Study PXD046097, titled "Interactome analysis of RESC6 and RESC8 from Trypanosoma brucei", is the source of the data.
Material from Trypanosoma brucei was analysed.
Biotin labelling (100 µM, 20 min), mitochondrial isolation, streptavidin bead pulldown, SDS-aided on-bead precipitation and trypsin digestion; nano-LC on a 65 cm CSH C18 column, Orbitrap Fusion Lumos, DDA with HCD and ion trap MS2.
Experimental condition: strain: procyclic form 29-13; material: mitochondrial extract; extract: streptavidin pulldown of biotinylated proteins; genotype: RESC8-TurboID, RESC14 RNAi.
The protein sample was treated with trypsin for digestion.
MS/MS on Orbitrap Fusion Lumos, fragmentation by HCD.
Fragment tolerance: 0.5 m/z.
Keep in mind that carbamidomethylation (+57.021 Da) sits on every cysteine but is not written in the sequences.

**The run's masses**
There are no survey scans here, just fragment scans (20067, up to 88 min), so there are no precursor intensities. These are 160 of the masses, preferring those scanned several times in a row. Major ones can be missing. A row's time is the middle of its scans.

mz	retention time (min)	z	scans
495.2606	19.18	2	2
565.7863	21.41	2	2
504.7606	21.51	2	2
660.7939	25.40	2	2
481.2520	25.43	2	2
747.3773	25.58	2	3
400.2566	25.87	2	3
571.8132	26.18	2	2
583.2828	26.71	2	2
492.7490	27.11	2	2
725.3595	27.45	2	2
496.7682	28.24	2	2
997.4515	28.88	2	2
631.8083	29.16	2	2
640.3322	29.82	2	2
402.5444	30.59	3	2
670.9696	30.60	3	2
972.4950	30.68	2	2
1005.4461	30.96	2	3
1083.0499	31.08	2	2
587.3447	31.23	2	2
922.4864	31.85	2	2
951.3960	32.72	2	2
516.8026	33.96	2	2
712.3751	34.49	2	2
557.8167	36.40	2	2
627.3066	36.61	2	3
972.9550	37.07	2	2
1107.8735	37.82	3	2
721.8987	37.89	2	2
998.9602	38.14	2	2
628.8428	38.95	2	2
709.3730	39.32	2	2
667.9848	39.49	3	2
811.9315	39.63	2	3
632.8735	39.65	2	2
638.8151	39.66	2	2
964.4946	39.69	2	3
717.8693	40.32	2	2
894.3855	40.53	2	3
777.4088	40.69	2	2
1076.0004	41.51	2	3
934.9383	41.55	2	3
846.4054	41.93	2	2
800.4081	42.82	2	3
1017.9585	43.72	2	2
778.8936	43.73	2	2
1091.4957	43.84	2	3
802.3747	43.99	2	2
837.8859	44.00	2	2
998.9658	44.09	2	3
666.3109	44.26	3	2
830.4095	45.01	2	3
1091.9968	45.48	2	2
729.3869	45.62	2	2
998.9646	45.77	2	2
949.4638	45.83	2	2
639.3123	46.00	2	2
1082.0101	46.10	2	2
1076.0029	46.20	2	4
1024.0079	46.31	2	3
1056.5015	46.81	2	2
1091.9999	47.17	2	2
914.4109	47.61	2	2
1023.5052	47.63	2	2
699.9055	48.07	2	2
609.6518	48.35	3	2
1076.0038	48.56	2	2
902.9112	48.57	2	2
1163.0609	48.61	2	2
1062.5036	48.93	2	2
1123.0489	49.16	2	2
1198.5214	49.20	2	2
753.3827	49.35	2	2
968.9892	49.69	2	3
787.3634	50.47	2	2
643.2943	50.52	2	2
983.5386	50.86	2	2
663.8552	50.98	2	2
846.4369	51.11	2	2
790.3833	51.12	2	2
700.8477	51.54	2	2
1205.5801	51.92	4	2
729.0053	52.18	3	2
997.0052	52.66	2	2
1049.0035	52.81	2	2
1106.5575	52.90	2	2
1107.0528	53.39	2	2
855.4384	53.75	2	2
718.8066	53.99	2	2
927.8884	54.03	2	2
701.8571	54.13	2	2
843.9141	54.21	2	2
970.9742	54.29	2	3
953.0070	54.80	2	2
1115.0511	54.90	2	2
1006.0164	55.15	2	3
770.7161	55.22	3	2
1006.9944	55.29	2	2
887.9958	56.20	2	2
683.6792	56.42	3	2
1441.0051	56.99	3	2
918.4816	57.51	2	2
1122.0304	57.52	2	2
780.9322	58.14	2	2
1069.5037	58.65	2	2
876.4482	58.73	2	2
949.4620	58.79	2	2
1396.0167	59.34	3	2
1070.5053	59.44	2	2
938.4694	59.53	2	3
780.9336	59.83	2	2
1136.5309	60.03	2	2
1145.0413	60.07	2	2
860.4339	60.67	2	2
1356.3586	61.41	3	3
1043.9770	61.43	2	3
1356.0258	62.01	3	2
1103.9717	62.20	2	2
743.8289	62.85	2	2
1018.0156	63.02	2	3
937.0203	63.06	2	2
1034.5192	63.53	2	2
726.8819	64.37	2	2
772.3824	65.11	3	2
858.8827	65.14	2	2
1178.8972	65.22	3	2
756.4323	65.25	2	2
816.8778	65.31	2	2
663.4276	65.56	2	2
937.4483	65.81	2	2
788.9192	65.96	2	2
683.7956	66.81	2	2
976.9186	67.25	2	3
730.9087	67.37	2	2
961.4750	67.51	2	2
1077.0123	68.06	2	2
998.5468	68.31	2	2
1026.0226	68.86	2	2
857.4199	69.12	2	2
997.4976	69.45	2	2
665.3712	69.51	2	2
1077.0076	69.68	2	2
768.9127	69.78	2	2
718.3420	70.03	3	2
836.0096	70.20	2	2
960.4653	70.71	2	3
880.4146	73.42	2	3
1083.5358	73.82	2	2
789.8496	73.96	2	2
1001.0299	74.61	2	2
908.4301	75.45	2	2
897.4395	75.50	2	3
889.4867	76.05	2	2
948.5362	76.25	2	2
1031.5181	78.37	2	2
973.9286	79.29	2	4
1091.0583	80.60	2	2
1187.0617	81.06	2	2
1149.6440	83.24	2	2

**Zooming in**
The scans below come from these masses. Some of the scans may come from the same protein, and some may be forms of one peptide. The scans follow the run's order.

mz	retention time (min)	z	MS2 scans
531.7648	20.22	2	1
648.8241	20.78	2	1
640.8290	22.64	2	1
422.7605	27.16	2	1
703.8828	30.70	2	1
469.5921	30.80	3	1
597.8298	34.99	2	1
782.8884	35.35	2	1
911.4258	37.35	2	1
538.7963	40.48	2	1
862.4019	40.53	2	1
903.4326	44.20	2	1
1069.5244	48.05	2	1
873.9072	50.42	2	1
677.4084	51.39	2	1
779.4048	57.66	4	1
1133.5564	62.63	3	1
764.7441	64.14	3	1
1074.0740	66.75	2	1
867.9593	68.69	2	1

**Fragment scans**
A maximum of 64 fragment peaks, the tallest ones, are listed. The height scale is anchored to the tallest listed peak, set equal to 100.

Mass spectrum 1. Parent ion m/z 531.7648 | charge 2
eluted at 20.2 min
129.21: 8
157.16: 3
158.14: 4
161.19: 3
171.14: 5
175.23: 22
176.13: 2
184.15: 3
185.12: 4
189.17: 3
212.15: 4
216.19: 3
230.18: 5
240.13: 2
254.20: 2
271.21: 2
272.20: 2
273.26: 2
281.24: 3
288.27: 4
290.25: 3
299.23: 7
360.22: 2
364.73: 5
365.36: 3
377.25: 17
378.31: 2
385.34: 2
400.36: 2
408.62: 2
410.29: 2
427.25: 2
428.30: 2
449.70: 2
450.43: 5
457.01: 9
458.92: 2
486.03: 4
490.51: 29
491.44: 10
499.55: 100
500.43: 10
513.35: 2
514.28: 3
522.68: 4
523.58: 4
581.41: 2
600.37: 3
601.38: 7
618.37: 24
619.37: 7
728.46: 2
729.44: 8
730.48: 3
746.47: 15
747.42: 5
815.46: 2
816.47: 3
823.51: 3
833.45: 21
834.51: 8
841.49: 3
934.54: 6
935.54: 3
Fragment matches: b2 129.21, y1-H2O 157.16, y1-NH3 158.14, y1 175.23, b3-H2O 212.15, b3 230.18, y2 290.25, b4-H2O 299.23, y3-NH3 360.22, y3 377.25, y3 isotope 378.31, b5-H2O 427.25, b5-NH3 428.30, y4 490.51, y4 isotope 491.44, y5-H2O 600.37, y5-NH3 601.38, y5 618.37, y5 isotope 619.37, y6-H2O 728.46, y6-NH3 729.44, y6-NH3 isotope 730.48, y6 746.47, y6 isotope 747.42, y7-H2O 815.46, y7-NH3 816.47, y7 833.45, y7 isotope 834.51, y8 934.54, y8 isotope 935.54
Proposed sequence: GATSQQLSDR
Confidence: 99%
Protein: NAD-specific glutamate dehydrogenase (Tb09.160.4310, Q38EX6)

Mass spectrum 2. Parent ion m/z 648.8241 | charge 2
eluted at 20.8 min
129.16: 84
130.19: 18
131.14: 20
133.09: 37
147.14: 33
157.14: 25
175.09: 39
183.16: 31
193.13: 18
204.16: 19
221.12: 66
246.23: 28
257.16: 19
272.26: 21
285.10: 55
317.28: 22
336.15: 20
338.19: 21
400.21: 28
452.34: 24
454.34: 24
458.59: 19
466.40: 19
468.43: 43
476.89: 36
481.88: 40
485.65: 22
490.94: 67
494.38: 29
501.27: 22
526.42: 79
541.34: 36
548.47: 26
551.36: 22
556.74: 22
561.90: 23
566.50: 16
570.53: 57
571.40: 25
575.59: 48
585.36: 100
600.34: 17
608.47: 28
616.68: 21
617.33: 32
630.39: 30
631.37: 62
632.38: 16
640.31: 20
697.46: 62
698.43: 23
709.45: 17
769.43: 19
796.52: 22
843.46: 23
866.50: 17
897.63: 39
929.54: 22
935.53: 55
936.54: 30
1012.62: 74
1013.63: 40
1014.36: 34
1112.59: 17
Fragment matches: y1-H2O 129.16, y1 147.14, y2 246.23, a2 257.16, b2 285.10, y3 317.28, b3 400.21, y4 454.34, b9^2 490.94, b4 501.27, b10^2 526.42, y5 541.34, y11^2 575.59, b5 600.34, y7 697.46, y7 isotope 698.43, y8 796.52, b8 843.46, y9 897.63, y10 1012.62, y10 isotope 1013.63
Proposed sequence: M[Oxidation]HDTVGVSHAVK
Confidence: 99%
Protein: Uncharacterized protein (Tb11.01.6320, Q381W5)

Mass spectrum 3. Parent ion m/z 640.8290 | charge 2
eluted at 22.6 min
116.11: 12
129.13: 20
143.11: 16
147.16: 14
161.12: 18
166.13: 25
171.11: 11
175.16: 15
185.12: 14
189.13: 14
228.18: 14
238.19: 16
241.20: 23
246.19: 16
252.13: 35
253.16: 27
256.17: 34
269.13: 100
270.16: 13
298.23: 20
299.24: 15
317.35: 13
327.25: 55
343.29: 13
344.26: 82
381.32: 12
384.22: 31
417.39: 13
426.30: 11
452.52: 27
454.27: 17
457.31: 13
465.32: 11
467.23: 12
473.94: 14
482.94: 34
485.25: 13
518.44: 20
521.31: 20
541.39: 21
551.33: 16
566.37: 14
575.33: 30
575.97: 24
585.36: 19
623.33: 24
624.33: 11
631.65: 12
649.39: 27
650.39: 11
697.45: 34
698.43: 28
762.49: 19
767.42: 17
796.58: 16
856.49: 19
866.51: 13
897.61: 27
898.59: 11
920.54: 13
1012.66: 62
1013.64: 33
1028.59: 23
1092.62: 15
Compared with scan 2, the neutral mass is about 15.99 Da lighter. Recurring here: that scan's y3, y4, y5, y7, y8, y9, y10 and y11^2. Shifted by that mass, divided by the ion's charge: that scan's b2 to 269.13, b3 to 384.22, b4 to 485.25, b9^2 to 482.94.
Fragment matches: y1-H2O 129.13, y1 147.16, y2-H2O 228.18, a2 241.20, y2 246.19, b2 269.13, y3 317.35, b3 384.22, y4 454.27, a4 457.31, b4-H2O 467.23, b9^2 482.94, b4 485.25, y5 541.39, b5-H2O or y11-H2O^2 566.37, y11^2 575.33, b6-H2O 623.33, b6-H2O isotope 624.33, y7 697.45, y8 796.58, y9 897.61, y9 isotope 898.59, y10 1012.66, y10 isotope 1013.64
Proposed sequence: MHDTVGVSHAVK
Confidence: 99%
Protein: Uncharacterized protein (Tb11.01.6320, Q381W5)

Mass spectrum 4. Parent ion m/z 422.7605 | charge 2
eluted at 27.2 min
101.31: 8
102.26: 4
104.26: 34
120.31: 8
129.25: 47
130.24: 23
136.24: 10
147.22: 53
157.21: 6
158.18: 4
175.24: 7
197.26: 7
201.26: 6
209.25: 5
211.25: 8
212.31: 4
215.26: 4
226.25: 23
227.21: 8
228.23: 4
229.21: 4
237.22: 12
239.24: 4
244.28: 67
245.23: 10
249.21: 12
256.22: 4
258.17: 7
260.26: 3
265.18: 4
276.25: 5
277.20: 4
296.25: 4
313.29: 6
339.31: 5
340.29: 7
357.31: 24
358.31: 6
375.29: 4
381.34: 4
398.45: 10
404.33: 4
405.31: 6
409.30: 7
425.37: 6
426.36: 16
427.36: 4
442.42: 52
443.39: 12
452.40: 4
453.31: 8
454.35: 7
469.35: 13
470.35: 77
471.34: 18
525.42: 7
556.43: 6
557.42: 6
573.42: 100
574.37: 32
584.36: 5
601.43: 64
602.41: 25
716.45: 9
Fragment matches: y1-H2O 129.25, y1 147.22, b2-H2O 226.25, b2 244.28, b3-H2O 339.31, b3-NH3 340.29, b3 357.31, y3 375.29, b4-H2O 452.40, b4-NH3 453.31, b4 470.35, y5 601.43, y5 isotope 602.41, y6 716.45
Proposed sequence: KDLLEVK
Confidence: 98%
Protein: Paraflagellar rod protein, putative (Tb07.21H15.470, Q57XR7)

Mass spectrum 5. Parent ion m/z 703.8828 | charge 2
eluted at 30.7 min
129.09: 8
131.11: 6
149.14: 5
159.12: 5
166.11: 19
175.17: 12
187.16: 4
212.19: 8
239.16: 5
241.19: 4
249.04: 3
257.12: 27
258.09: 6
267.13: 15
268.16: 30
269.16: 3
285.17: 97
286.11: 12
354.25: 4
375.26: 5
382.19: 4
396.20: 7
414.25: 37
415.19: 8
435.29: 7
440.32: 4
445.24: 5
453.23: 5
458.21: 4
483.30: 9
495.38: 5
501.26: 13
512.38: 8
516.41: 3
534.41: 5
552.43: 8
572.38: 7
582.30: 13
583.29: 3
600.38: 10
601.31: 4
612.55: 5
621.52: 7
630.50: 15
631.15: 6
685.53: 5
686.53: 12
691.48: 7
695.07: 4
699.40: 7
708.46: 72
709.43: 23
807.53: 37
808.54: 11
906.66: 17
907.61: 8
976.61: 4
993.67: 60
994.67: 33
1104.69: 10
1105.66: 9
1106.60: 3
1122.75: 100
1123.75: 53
Fragment matches: y1 175.17, a2 or y2-NH3 257.12, b2-H2O 267.13, b2-NH3 268.16, b2 285.17, y3 375.26, b3-H2O 396.20, b3 414.25, b3 isotope 415.19, b4-H2O 483.30, y4-NH3 495.38, b4 501.26, y4 512.38, a5 572.38, b5-H2O 582.30, b5 600.38, b5 isotope 601.31, y11^2 630.50, y6-NH3 691.48, precursor-H2O^2 695.07, b6 699.40, y6 708.46, y6 isotope 709.43, y7 807.53, y7 isotope 808.54, y8 906.66, y8 isotope 907.61, y9-NH3 976.61, y9 993.67, y9 isotope 994.67, y10-H2O 1104.69, y10 1122.75, y10 isotope 1123.75
Proposed sequence: FHESVVPVHTVR
Confidence: 99%
Protein: NAD-specific glutamate dehydrogenase (Tb09.160.4310, Q38EX6)

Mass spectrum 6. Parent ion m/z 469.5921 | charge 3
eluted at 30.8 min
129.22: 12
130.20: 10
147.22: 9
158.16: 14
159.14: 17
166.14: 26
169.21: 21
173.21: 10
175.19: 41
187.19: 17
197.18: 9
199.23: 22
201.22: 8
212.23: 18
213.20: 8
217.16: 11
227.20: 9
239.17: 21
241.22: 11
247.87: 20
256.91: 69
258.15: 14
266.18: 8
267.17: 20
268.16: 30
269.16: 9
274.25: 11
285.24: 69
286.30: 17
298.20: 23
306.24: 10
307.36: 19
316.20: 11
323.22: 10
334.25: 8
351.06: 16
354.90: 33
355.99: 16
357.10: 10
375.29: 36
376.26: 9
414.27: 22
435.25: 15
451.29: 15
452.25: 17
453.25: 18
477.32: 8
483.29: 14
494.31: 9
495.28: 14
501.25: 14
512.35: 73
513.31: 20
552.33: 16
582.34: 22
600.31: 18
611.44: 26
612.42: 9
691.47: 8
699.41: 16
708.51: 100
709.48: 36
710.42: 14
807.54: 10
The same neutral mass as scan 5, at another charge and at about the same time. Recurring here: that scan's b4, b5, b6, y1, y3, y4, y6 and y7.
Fragment matches: y1-NH3 158.16, y1 175.19, y4^2 256.91, b2-H2O 267.17, y2 274.25, b2 285.24, y6^2 354.90, y3 375.29, y3 isotope 376.26, b3 414.27, b4-H2O 483.29, y4-H2O 494.31, y4-NH3 495.28, b4 501.25, y4 512.35, y4 isotope 513.31, b5-H2O 582.34, b5 600.31, y5 611.44, y5 isotope 612.42, b6 699.41, y6 708.51, y6 isotope 709.48, y7 807.54
Proposed sequence: FHESVVPVHTVR
Confidence: 99%
Protein: NAD-specific glutamate dehydrogenase (Tb09.160.4310, Q38EX6)

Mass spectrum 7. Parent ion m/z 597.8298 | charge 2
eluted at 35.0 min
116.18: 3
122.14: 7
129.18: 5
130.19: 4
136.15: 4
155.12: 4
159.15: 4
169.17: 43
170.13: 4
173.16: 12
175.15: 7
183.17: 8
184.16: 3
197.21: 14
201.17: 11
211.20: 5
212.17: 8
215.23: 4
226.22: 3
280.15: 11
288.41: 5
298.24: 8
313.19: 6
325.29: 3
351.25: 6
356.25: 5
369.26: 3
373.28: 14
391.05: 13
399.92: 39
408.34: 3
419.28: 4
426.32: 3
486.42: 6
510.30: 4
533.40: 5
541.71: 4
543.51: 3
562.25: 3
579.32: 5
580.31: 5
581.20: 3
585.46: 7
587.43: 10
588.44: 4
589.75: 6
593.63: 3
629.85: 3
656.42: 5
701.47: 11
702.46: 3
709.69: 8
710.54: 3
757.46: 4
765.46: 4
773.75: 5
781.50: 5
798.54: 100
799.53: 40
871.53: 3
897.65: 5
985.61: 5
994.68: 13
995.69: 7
Fragment matches: a2 173.16, y1 175.15, b2-H2O 183.17, b2 201.17, b3-H2O 280.15, b3 298.24, y6^2 351.25, y3-NH3 356.25, a4 369.26, y3 373.28, y7-H2O^2 391.05, y7^2 399.92, y4 486.42, y10^2 533.40, y5 587.43, y5 isotope 588.44, y6 701.47, y6 isotope 702.46, y7-NH3 781.50, y7 798.54, y7 isotope 799.53, y8 897.65, y9 994.68, y9 isotope 995.69
Proposed sequence: EAPVPNTLPTR
Confidence: 99%
Protein: Uncharacterized protein (Tb11.01.6320, Q381W5)

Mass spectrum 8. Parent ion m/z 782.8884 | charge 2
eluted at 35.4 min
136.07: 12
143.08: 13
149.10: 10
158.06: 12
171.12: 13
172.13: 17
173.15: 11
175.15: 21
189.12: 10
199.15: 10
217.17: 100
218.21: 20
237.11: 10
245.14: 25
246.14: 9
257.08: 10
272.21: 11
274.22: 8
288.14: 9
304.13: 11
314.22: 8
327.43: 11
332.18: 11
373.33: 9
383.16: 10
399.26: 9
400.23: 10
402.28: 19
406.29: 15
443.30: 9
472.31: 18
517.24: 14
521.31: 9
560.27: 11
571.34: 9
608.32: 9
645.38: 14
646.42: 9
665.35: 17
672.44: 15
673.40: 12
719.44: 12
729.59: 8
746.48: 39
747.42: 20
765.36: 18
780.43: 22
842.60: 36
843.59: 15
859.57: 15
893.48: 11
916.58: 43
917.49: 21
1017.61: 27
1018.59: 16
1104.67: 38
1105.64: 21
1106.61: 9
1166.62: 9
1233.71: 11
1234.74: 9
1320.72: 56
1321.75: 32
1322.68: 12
Fragment matches: y1 175.15, a2 217.17, b2 245.14, y2 274.22, b3-H2O 314.22, b3 332.18, y3 402.28, b4-H2O 443.30, y4 517.24, y5 645.38, y6 746.48, y6 isotope 747.42, y7 859.57, y8 916.58, y8 isotope 917.49, y9 1017.61, y9 isotope 1018.59, y10 1104.67, y10 isotope 1105.64, y11 1233.71, y11 isotope 1234.74, y12 1320.72, y12 isotope 1321.75
Proposed sequence: MISESTGLTQDQVR
Confidence: 99%
Protein: DNA-directed DNA polymerase (Tb11.02.0770, Q386I5)

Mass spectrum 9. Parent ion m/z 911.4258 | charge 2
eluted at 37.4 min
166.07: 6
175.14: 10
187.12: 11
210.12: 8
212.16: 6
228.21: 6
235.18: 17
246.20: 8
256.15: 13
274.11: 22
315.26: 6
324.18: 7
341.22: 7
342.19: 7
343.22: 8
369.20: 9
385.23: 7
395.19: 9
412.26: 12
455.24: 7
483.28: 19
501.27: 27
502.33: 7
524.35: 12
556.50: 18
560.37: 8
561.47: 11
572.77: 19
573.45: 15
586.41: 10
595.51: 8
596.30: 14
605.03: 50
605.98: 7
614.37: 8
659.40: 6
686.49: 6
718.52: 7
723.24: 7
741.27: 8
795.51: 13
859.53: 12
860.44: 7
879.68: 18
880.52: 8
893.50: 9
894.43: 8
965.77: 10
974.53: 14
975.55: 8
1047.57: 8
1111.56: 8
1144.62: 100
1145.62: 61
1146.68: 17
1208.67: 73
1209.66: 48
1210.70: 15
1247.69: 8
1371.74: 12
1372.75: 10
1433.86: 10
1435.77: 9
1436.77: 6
Fragment matches: y1 175.14, b2 187.12, a3 246.20, b3-H2O 256.15, b3 274.11, b4-H2O 369.20, b6-H2O 483.28, b6 501.27, b6 isotope 502.33, y4 524.35, y9^2 556.50, a7 586.41, y5 595.51, b7-H2O 596.30, y10^2 605.03, b7 614.37, y13^2 718.52, y7 859.53, y7 isotope 860.44, y8 974.53, y8 isotope 975.55, b11-NH3 1047.57, y9 1111.56, y10 1208.67, y10 isotope 1209.66, y13 1435.77, y13 isotope 1436.77
Proposed sequence: DASLGGIPHDTYAM[Oxidation]TTR
Confidence: 99%
Protein: NAD-specific glutamate dehydrogenase (Tb09.160.4310, Q38EX6)

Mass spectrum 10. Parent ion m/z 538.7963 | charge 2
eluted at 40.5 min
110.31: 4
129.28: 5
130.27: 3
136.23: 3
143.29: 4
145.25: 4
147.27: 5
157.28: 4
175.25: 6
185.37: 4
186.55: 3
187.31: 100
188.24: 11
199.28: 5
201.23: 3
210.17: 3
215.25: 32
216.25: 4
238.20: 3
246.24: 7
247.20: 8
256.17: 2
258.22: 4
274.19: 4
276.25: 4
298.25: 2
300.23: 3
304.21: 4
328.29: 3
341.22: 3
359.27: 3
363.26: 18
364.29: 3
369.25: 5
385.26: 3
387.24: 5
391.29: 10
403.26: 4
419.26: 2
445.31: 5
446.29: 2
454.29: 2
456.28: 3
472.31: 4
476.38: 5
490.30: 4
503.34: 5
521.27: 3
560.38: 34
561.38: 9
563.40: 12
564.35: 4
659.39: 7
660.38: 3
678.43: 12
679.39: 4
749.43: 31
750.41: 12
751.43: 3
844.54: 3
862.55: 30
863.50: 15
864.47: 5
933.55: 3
Fragment matches: y1-H2O 129.28, y1 147.27, a2 187.31, b2 215.25, y2-H2O 258.22, y2 276.25, a3 300.23, b3 328.29, y3 363.26, y3 isotope 364.29, y4 476.38, y5 563.40, y5 isotope 564.35, y6 678.43, y6 isotope 679.39, y7 749.43, y7 isotope 750.41, y8-H2O 844.54, y8 862.55, y8 isotope 863.50
Proposed sequence: TLIADSLSEK
Confidence: 99%
Protein: NAD-specific glutamate dehydrogenase (Tb09.160.4310, Q38EX6)

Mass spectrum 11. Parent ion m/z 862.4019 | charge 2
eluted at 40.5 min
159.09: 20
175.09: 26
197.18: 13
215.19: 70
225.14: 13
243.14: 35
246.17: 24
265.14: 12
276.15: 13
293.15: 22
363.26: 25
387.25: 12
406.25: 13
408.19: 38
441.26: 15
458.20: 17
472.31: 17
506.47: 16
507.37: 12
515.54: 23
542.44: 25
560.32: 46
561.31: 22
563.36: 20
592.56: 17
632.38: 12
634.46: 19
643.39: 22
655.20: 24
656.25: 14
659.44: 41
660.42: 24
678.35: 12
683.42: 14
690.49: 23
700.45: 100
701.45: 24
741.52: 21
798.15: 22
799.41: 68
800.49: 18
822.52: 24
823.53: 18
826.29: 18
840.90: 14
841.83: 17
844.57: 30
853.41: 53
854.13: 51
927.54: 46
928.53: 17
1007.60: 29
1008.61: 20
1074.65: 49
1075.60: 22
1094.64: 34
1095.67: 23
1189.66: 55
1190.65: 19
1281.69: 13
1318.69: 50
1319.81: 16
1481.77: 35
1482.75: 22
Fragment matches: y1 175.09, a2 215.19, b2-H2O 225.14, b2 243.14, b3 406.25, y3 441.26, y4 542.44, b5-H2O 632.38, y5 643.39, y6-NH3 683.42, y6 700.45, y6 isotope 701.45, y12^2 741.52, y13^2 798.15, y7 799.41, y7 isotope 800.49, precursor-H2O^2 853.41, y8 927.54, y8 isotope 928.53, b8-NH3 1007.60, b8-NH3 isotope 1008.61, y9 1074.65, y9 isotope 1075.60, y10 1189.66, y10 isotope 1190.65, y11 1318.69, y11 isotope 1319.81, y12 1481.77, y12 isotope 1482.75
Proposed sequence: EIYEDFQVGTTHER
Confidence: 99%
Protein: NAD-specific glutamate dehydrogenase (Tb09.160.4310, Q38EX6)

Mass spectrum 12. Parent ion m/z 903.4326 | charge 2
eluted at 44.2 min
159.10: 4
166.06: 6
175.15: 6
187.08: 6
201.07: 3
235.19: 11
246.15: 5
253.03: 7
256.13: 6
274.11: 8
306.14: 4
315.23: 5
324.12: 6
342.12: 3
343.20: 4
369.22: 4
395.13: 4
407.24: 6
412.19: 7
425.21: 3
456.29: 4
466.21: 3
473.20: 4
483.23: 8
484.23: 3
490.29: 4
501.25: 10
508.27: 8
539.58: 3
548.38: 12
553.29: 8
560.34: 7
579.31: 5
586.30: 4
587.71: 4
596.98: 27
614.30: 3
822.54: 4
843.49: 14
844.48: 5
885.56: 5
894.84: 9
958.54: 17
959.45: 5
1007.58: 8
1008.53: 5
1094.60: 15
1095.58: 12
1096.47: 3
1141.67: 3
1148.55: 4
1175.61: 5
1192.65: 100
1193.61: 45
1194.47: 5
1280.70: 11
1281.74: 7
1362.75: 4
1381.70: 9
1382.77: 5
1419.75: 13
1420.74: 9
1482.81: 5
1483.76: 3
Against scan 9, this peptide measures about 15.99 Da lighter. Recurring here: scan 9's b2, b3, b6, b7 and y1. Shifted by that mass: scan 9's y4 to 508.27, y5 to 579.31, y7 to 843.49, y8 to 958.54, y9 to 1095.58.
Fragment matches: a2 159.10, y1 175.15, b2 187.08, a3 246.15, b3-H2O 256.13, b3 274.11, b4-H2O 369.22, b6-H2O 483.23, y4-H2O 490.29, b6 501.25, y4 508.27, y9^2 548.38, y5 579.31, a7 586.30, y10^2 596.98, b7 614.30, y7 843.49, y7 isotope 844.48, precursor-H2O^2 894.84, y8 958.54, y8 isotope 959.45, y9 1095.58, y9 isotope 1096.47, y10-NH3 1175.61, y10 1192.65, y10 isotope 1193.61, b13-H2O 1280.70, b13-H2O isotope 1281.74, y12 1362.75, y13 1419.75, y13 isotope 1420.74
Proposed sequence: DASLGGIPHDTYAMTTR
Confidence: 99%
Protein: NAD-specific glutamate dehydrogenase (Tb09.160.4310, Q38EX6)

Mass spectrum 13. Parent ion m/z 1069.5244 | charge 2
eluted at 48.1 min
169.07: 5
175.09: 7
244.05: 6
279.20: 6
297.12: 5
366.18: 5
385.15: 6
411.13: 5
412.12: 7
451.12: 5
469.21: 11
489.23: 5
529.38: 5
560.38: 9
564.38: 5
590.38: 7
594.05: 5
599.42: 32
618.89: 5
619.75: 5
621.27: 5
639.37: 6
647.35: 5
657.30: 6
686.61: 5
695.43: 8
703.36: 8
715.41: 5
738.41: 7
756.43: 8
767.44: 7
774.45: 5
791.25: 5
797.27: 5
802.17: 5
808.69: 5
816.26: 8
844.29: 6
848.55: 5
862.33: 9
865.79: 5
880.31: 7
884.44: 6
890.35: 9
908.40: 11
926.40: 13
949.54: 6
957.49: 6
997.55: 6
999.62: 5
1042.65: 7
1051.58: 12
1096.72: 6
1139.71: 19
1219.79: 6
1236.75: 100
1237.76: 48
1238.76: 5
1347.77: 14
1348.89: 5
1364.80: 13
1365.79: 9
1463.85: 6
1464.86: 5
Fragment matches: b2-H2O 169.07, y1 175.09, b3 244.05, b6-H2O 469.21, y4 489.23, y5 590.38, y11^2 618.89, a8 647.35, b8-H2O 657.30, y6 703.36, b9-H2O 756.43, b9 774.45, b10-H2O 884.44, b11 999.62, y9 1042.65, y10 1139.71, y11-NH3 1219.79, y11 1236.75, y11 isotope 1237.76, y12-NH3 1347.77, y12-NH3 isotope 1348.89, y12 1364.80, y12 isotope 1365.79, y13 1463.85, y13 isotope 1464.86
Proposed sequence: EGGGEGSTVQPPPLEITAENR
Confidence: 99%
Protein: EF-hand domain-containing protein (Tb05.26K5.360, Q57ZW2)

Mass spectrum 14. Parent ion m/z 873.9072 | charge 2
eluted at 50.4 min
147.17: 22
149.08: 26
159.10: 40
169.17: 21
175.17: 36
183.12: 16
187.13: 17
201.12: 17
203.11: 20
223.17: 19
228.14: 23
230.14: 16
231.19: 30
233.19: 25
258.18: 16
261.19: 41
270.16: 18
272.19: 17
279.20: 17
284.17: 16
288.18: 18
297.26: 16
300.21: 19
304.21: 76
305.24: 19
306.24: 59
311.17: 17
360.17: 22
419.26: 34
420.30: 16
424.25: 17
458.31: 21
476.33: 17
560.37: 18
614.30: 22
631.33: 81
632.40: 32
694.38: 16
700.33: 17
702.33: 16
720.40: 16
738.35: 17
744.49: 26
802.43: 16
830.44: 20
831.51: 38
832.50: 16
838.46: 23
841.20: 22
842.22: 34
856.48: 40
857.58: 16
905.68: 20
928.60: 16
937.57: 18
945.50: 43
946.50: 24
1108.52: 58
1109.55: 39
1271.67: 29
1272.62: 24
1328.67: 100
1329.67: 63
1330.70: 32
Fragment matches: b2 159.10, y1 175.17, b3-H2O 288.18, y2 304.21, b3 306.24, y3 or b4 419.26, b5-H2O 458.31, b5 476.33, y5-NH3 614.30, y5 631.33, y5 isotope 632.40, y6 744.49, b7 802.43, y14^2 830.44, y7 831.51, y7 isotope 832.50, y8 945.50, y8 isotope 946.50, y9 1108.52, y9 isotope 1109.55, y10 1271.67, y10 isotope 1272.62, y11 1328.67, y11 isotope 1329.67
Proposed sequence: SAFIGYYNSLPDDER
Confidence: 99%
Protein: DNA-directed DNA polymerase (Tb11.02.0770, Q386I5)

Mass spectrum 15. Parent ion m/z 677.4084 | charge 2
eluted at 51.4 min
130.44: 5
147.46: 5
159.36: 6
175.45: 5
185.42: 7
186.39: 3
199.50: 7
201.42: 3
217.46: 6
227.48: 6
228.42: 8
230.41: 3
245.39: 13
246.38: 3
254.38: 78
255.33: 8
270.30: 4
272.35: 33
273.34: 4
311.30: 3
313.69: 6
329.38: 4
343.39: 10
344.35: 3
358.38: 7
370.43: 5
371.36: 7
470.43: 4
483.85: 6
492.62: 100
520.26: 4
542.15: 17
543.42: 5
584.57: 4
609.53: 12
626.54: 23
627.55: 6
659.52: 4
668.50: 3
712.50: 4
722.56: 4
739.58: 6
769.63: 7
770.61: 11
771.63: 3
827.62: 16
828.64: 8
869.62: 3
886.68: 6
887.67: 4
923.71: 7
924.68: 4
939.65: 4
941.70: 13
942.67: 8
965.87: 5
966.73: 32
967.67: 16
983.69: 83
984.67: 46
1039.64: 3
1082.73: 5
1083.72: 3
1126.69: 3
Fragment matches: b2 159.36, b3-H2O or y2-H2O 254.38, y2 or b3 272.35, a4 343.39, y6^2 370.43, b4 371.36, y8^2 492.62, y9^2 or b10^2 542.15, y5-NH3 609.53, y5 626.54, y5 isotope 627.55, precursor-H2O^2 668.50, y6-NH3 722.56, y6 739.58, y7-NH3 869.62, y7 886.68, y7 isotope 887.67, y8-NH3 966.73, y8-NH3 isotope 967.67, y8 983.69, y8 isotope 984.67
Proposed sequence: ASLVPFLPTRPR
Confidence: 99%
Protein: NAD-specific glutamate dehydrogenase (Tb09.160.4310, Q38EX6)

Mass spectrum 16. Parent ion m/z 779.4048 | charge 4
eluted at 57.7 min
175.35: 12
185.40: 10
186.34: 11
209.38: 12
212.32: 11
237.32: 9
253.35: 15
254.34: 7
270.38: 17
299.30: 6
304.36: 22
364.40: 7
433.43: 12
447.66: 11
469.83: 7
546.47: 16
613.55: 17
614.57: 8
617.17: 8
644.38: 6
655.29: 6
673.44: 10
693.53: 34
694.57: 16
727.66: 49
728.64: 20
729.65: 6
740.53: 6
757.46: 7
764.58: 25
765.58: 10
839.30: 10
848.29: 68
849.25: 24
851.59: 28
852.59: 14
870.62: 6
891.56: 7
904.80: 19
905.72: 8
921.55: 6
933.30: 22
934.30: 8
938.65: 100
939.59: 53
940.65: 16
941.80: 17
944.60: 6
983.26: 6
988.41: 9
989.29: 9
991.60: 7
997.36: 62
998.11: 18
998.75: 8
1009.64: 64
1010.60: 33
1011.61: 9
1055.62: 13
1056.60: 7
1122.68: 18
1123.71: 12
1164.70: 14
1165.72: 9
Fragment matches: y1 175.35, b2-NH3 253.35, b2 270.38, y2 304.36, b6^2 364.40, y3 433.43, y4 546.47, b5 613.55, b5 isotope 614.57, y5 693.53, y5 isotope 694.57, b6 727.66, b6 isotope 728.64, y6 764.58, y6 isotope 765.58, b15-H2O^2 839.30, b15^2 848.29, y7 851.59, y7 isotope 852.59, b16^2 904.80, y8-NH3 921.55, b17^2 933.30, y8 or b8 938.65, b18-H2O^2 988.41, y9-H2O 991.60, b18^2 997.36, y9 1009.64, y9 isotope 1010.60, y10 1122.68, y10 isotope 1123.71, b10 1164.70, b10 isotope 1165.72
Proposed sequence: IRPFVNPNPEKGETDIGQLASSAFLEER
Confidence: 99%
Protein: NAD-specific glutamate dehydrogenase (Tb09.160.4310, Q38EX6)

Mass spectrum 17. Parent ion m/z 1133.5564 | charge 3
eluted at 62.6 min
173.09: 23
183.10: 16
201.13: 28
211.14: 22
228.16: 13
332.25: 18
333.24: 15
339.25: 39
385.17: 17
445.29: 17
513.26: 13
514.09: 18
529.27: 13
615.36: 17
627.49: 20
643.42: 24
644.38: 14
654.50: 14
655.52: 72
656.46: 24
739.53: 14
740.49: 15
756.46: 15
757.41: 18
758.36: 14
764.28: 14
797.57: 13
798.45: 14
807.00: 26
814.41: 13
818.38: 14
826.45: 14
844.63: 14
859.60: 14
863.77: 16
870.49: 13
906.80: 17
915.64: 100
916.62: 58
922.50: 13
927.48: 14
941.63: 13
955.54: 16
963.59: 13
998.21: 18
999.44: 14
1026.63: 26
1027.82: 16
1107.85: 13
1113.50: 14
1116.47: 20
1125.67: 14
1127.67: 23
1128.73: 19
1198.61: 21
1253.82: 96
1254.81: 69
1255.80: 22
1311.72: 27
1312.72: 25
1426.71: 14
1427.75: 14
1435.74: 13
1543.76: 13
Fragment matches: no assignments
Proposed sequence: no peptide assigned

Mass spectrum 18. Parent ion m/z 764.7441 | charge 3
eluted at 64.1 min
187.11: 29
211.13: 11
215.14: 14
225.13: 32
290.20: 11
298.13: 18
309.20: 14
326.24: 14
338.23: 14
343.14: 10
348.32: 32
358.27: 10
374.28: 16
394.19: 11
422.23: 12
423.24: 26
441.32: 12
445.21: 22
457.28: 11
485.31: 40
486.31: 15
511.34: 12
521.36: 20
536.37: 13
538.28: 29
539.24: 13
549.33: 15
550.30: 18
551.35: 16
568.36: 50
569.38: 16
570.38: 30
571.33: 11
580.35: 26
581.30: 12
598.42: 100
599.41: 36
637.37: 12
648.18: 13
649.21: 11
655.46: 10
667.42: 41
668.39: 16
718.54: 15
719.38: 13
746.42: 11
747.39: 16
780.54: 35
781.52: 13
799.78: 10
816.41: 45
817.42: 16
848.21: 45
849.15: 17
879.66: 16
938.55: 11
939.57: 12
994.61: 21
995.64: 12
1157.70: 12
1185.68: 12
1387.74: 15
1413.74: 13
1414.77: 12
Fragment matches: b2 225.13, b3 338.23, b6^2 348.32, y3 374.28, a4 or y12-H2O^3 457.28, b4 485.31, b4 isotope 486.31, y4 511.34, y5 568.36, y5 isotope 569.38, a5 or y10-H2O^2 570.38, b5-H2O 580.35, b5-H2O isotope 581.30, b5 598.42, b5 isotope 599.41, y6 667.42, y6 isotope 668.39, y7 780.54, y7 isotope 781.52, y14^2 799.78, y15^2 848.21, y8 879.66, y9 994.61, y9 isotope 995.64, y10 1157.70, y12 1387.74, b12 1413.74, b12 isotope 1414.77
Proposed sequence: HSLFLPPLDDYDVLVGHNIK
Confidence: 99%
Protein: DNA-directed DNA polymerase (Tb11.02.0770, Q386I5)

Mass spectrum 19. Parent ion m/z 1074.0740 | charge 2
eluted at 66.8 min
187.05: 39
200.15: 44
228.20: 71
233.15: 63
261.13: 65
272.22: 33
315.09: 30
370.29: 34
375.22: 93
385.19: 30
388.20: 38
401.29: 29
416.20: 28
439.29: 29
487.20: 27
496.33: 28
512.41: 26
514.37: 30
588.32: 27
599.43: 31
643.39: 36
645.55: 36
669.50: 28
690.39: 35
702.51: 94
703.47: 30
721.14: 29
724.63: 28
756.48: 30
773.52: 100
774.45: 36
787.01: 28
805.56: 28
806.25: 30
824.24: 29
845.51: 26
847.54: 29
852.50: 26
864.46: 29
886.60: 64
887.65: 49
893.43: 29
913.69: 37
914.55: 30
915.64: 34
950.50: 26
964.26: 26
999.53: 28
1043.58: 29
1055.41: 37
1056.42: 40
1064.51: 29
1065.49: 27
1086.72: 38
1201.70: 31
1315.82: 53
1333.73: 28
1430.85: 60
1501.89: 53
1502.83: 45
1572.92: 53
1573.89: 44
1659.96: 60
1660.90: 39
Fragment matches: a2 233.15, b2 261.13, y3-H2O 370.29, b3 375.22, y3 388.20, y5 588.32, y6 645.55, y7 702.51, y7 isotope 703.47, y8-NH3 756.48, y8 773.52, y8 isotope 774.45, y16^2 787.01, y9 886.60, b10-H2O 1043.58, y11 1086.72, y12 1201.70, y13 1315.82, y14 1430.85, y15 1501.89, y16 1572.92, y16 isotope 1573.89, y17 1659.96, y17 isotope 1660.90
Proposed sequence: FLNLSAADNDSLLAGGSIQLK
Confidence: 99%
Protein: NAD-specific glutamate dehydrogenase (Tb09.160.4310, Q38EX6)

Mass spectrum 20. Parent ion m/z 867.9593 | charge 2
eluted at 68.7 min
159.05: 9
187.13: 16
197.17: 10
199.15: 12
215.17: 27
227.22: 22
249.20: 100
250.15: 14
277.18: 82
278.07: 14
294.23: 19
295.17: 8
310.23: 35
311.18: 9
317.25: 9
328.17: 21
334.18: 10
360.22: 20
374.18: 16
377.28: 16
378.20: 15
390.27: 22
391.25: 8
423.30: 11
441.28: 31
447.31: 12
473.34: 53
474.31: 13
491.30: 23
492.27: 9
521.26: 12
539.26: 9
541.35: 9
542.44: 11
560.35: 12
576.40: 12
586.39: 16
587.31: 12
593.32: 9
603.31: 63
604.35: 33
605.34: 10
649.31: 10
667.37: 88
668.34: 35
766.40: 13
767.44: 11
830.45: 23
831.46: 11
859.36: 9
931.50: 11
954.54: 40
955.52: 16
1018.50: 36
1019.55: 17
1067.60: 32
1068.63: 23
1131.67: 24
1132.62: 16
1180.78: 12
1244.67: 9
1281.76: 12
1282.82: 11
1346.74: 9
Fragment matches: a2 249.20, b2 277.18, y2 294.23, b3 390.27, y3-H2O 423.30, y3 441.28, b4-H2O 473.34, b4-H2O isotope 474.31, b4 491.30, b4 isotope 492.27, a5 576.40, b5-H2O 586.39, y5-H2O 649.31, y5 667.37, y5 isotope 668.34, y6 830.45, y6 isotope 831.46, y7 931.50, y8 1018.50, y8 isotope 1019.55, y9 1131.67, y9 isotope 1132.62, y10 1244.67
Proposed sequence: YILTLISTYPEFM[Oxidation]K
Confidence: 99%
Protein: NAD-specific glutamate dehydrogenase (Tb09.160.4310, Q38EX6)

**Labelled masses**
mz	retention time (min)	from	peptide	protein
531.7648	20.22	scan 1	GATSQQLSDR	NAD-specific glutamate dehydrogenase (Q38EX6)
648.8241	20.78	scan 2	M[Oxidation]HDTVGVSHAVK	Uncharacterized protein (Q381W5)
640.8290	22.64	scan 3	MHDTVGVSHAVK	Uncharacterized protein (Q381W5)
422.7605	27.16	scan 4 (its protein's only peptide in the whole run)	KDLLEVK	Tb07.21H15.470 (rests on one peptide)
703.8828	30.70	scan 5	FHESVVPVHTVR	NAD-specific glutamate dehydrogenase (Q38EX6)
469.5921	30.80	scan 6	FHESVVPVHTVR	NAD-specific glutamate dehydrogenase (Q38EX6)
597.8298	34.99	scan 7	EAPVPNTLPTR	Uncharacterized protein (Q381W5)
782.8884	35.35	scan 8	MISESTGLTQDQVR	DNA-directed DNA polymerase (Q386I5)
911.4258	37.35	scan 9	DASLGGIPHDTYAM[Oxidation]TTR	NAD-specific glutamate dehydrogenase (Q38EX6)
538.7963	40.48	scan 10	TLIADSLSEK	NAD-specific glutamate dehydrogenase (Q38EX6)
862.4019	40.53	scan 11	EIYEDFQVGTTHER	NAD-specific glutamate dehydrogenase (Q38EX6)
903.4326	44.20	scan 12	DASLGGIPHDTYAMTTR	NAD-specific glutamate dehydrogenase (Q38EX6)
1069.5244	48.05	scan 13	EGGGEGSTVQPPPLEITAENR	Tb05.26K5.360
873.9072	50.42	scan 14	SAFIGYYNSLPDDER	DNA-directed DNA polymerase (Q386I5)
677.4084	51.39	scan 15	ASLVPFLPTRPR	NAD-specific glutamate dehydrogenase (Q38EX6)
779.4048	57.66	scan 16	IRPFVNPNPEKGETDIGQLASSAFLEER	NAD-specific glutamate dehydrogenase (Q38EX6)
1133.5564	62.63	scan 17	unlabelled	-
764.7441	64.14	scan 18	HSLFLPPLDDYDVLVGHNIK	DNA-directed DNA polymerase (Q386I5)
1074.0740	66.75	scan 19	FLNLSAADNDSLLAGGSIQLK	NAD-specific glutamate dehydrogenase (Q38EX6)
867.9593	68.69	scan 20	YILTLISTYPEFM[Oxidation]K	NAD-specific glutamate dehydrogenase (Q38EX6)

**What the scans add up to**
- Scans 1, 5, 6, 9, 10, 11, 12, 15, 16, 19 and 20: 9 peptides of NAD-specific glutamate dehydrogenase (Tb09.160.4310, Q38EX6). These scans cover residues 155-182, 197-208, 264-285, 357-384, 603-619, 763-783 and 893-902 of its 992 residues.
- Scans 2, 3 and 7: 2 peptides of Uncharacterized protein (Tb11.01.6320, Q381W5). These scans cover residues 76-86 and 383-394 of its 547 residues.
- Scans 8, 14 and 18: 3 peptides of DNA-directed DNA polymerase (Tb11.02.0770, Q386I5). These scans cover residues 593-612, 1163-1177 and 1425-1438 of its 1629 residues.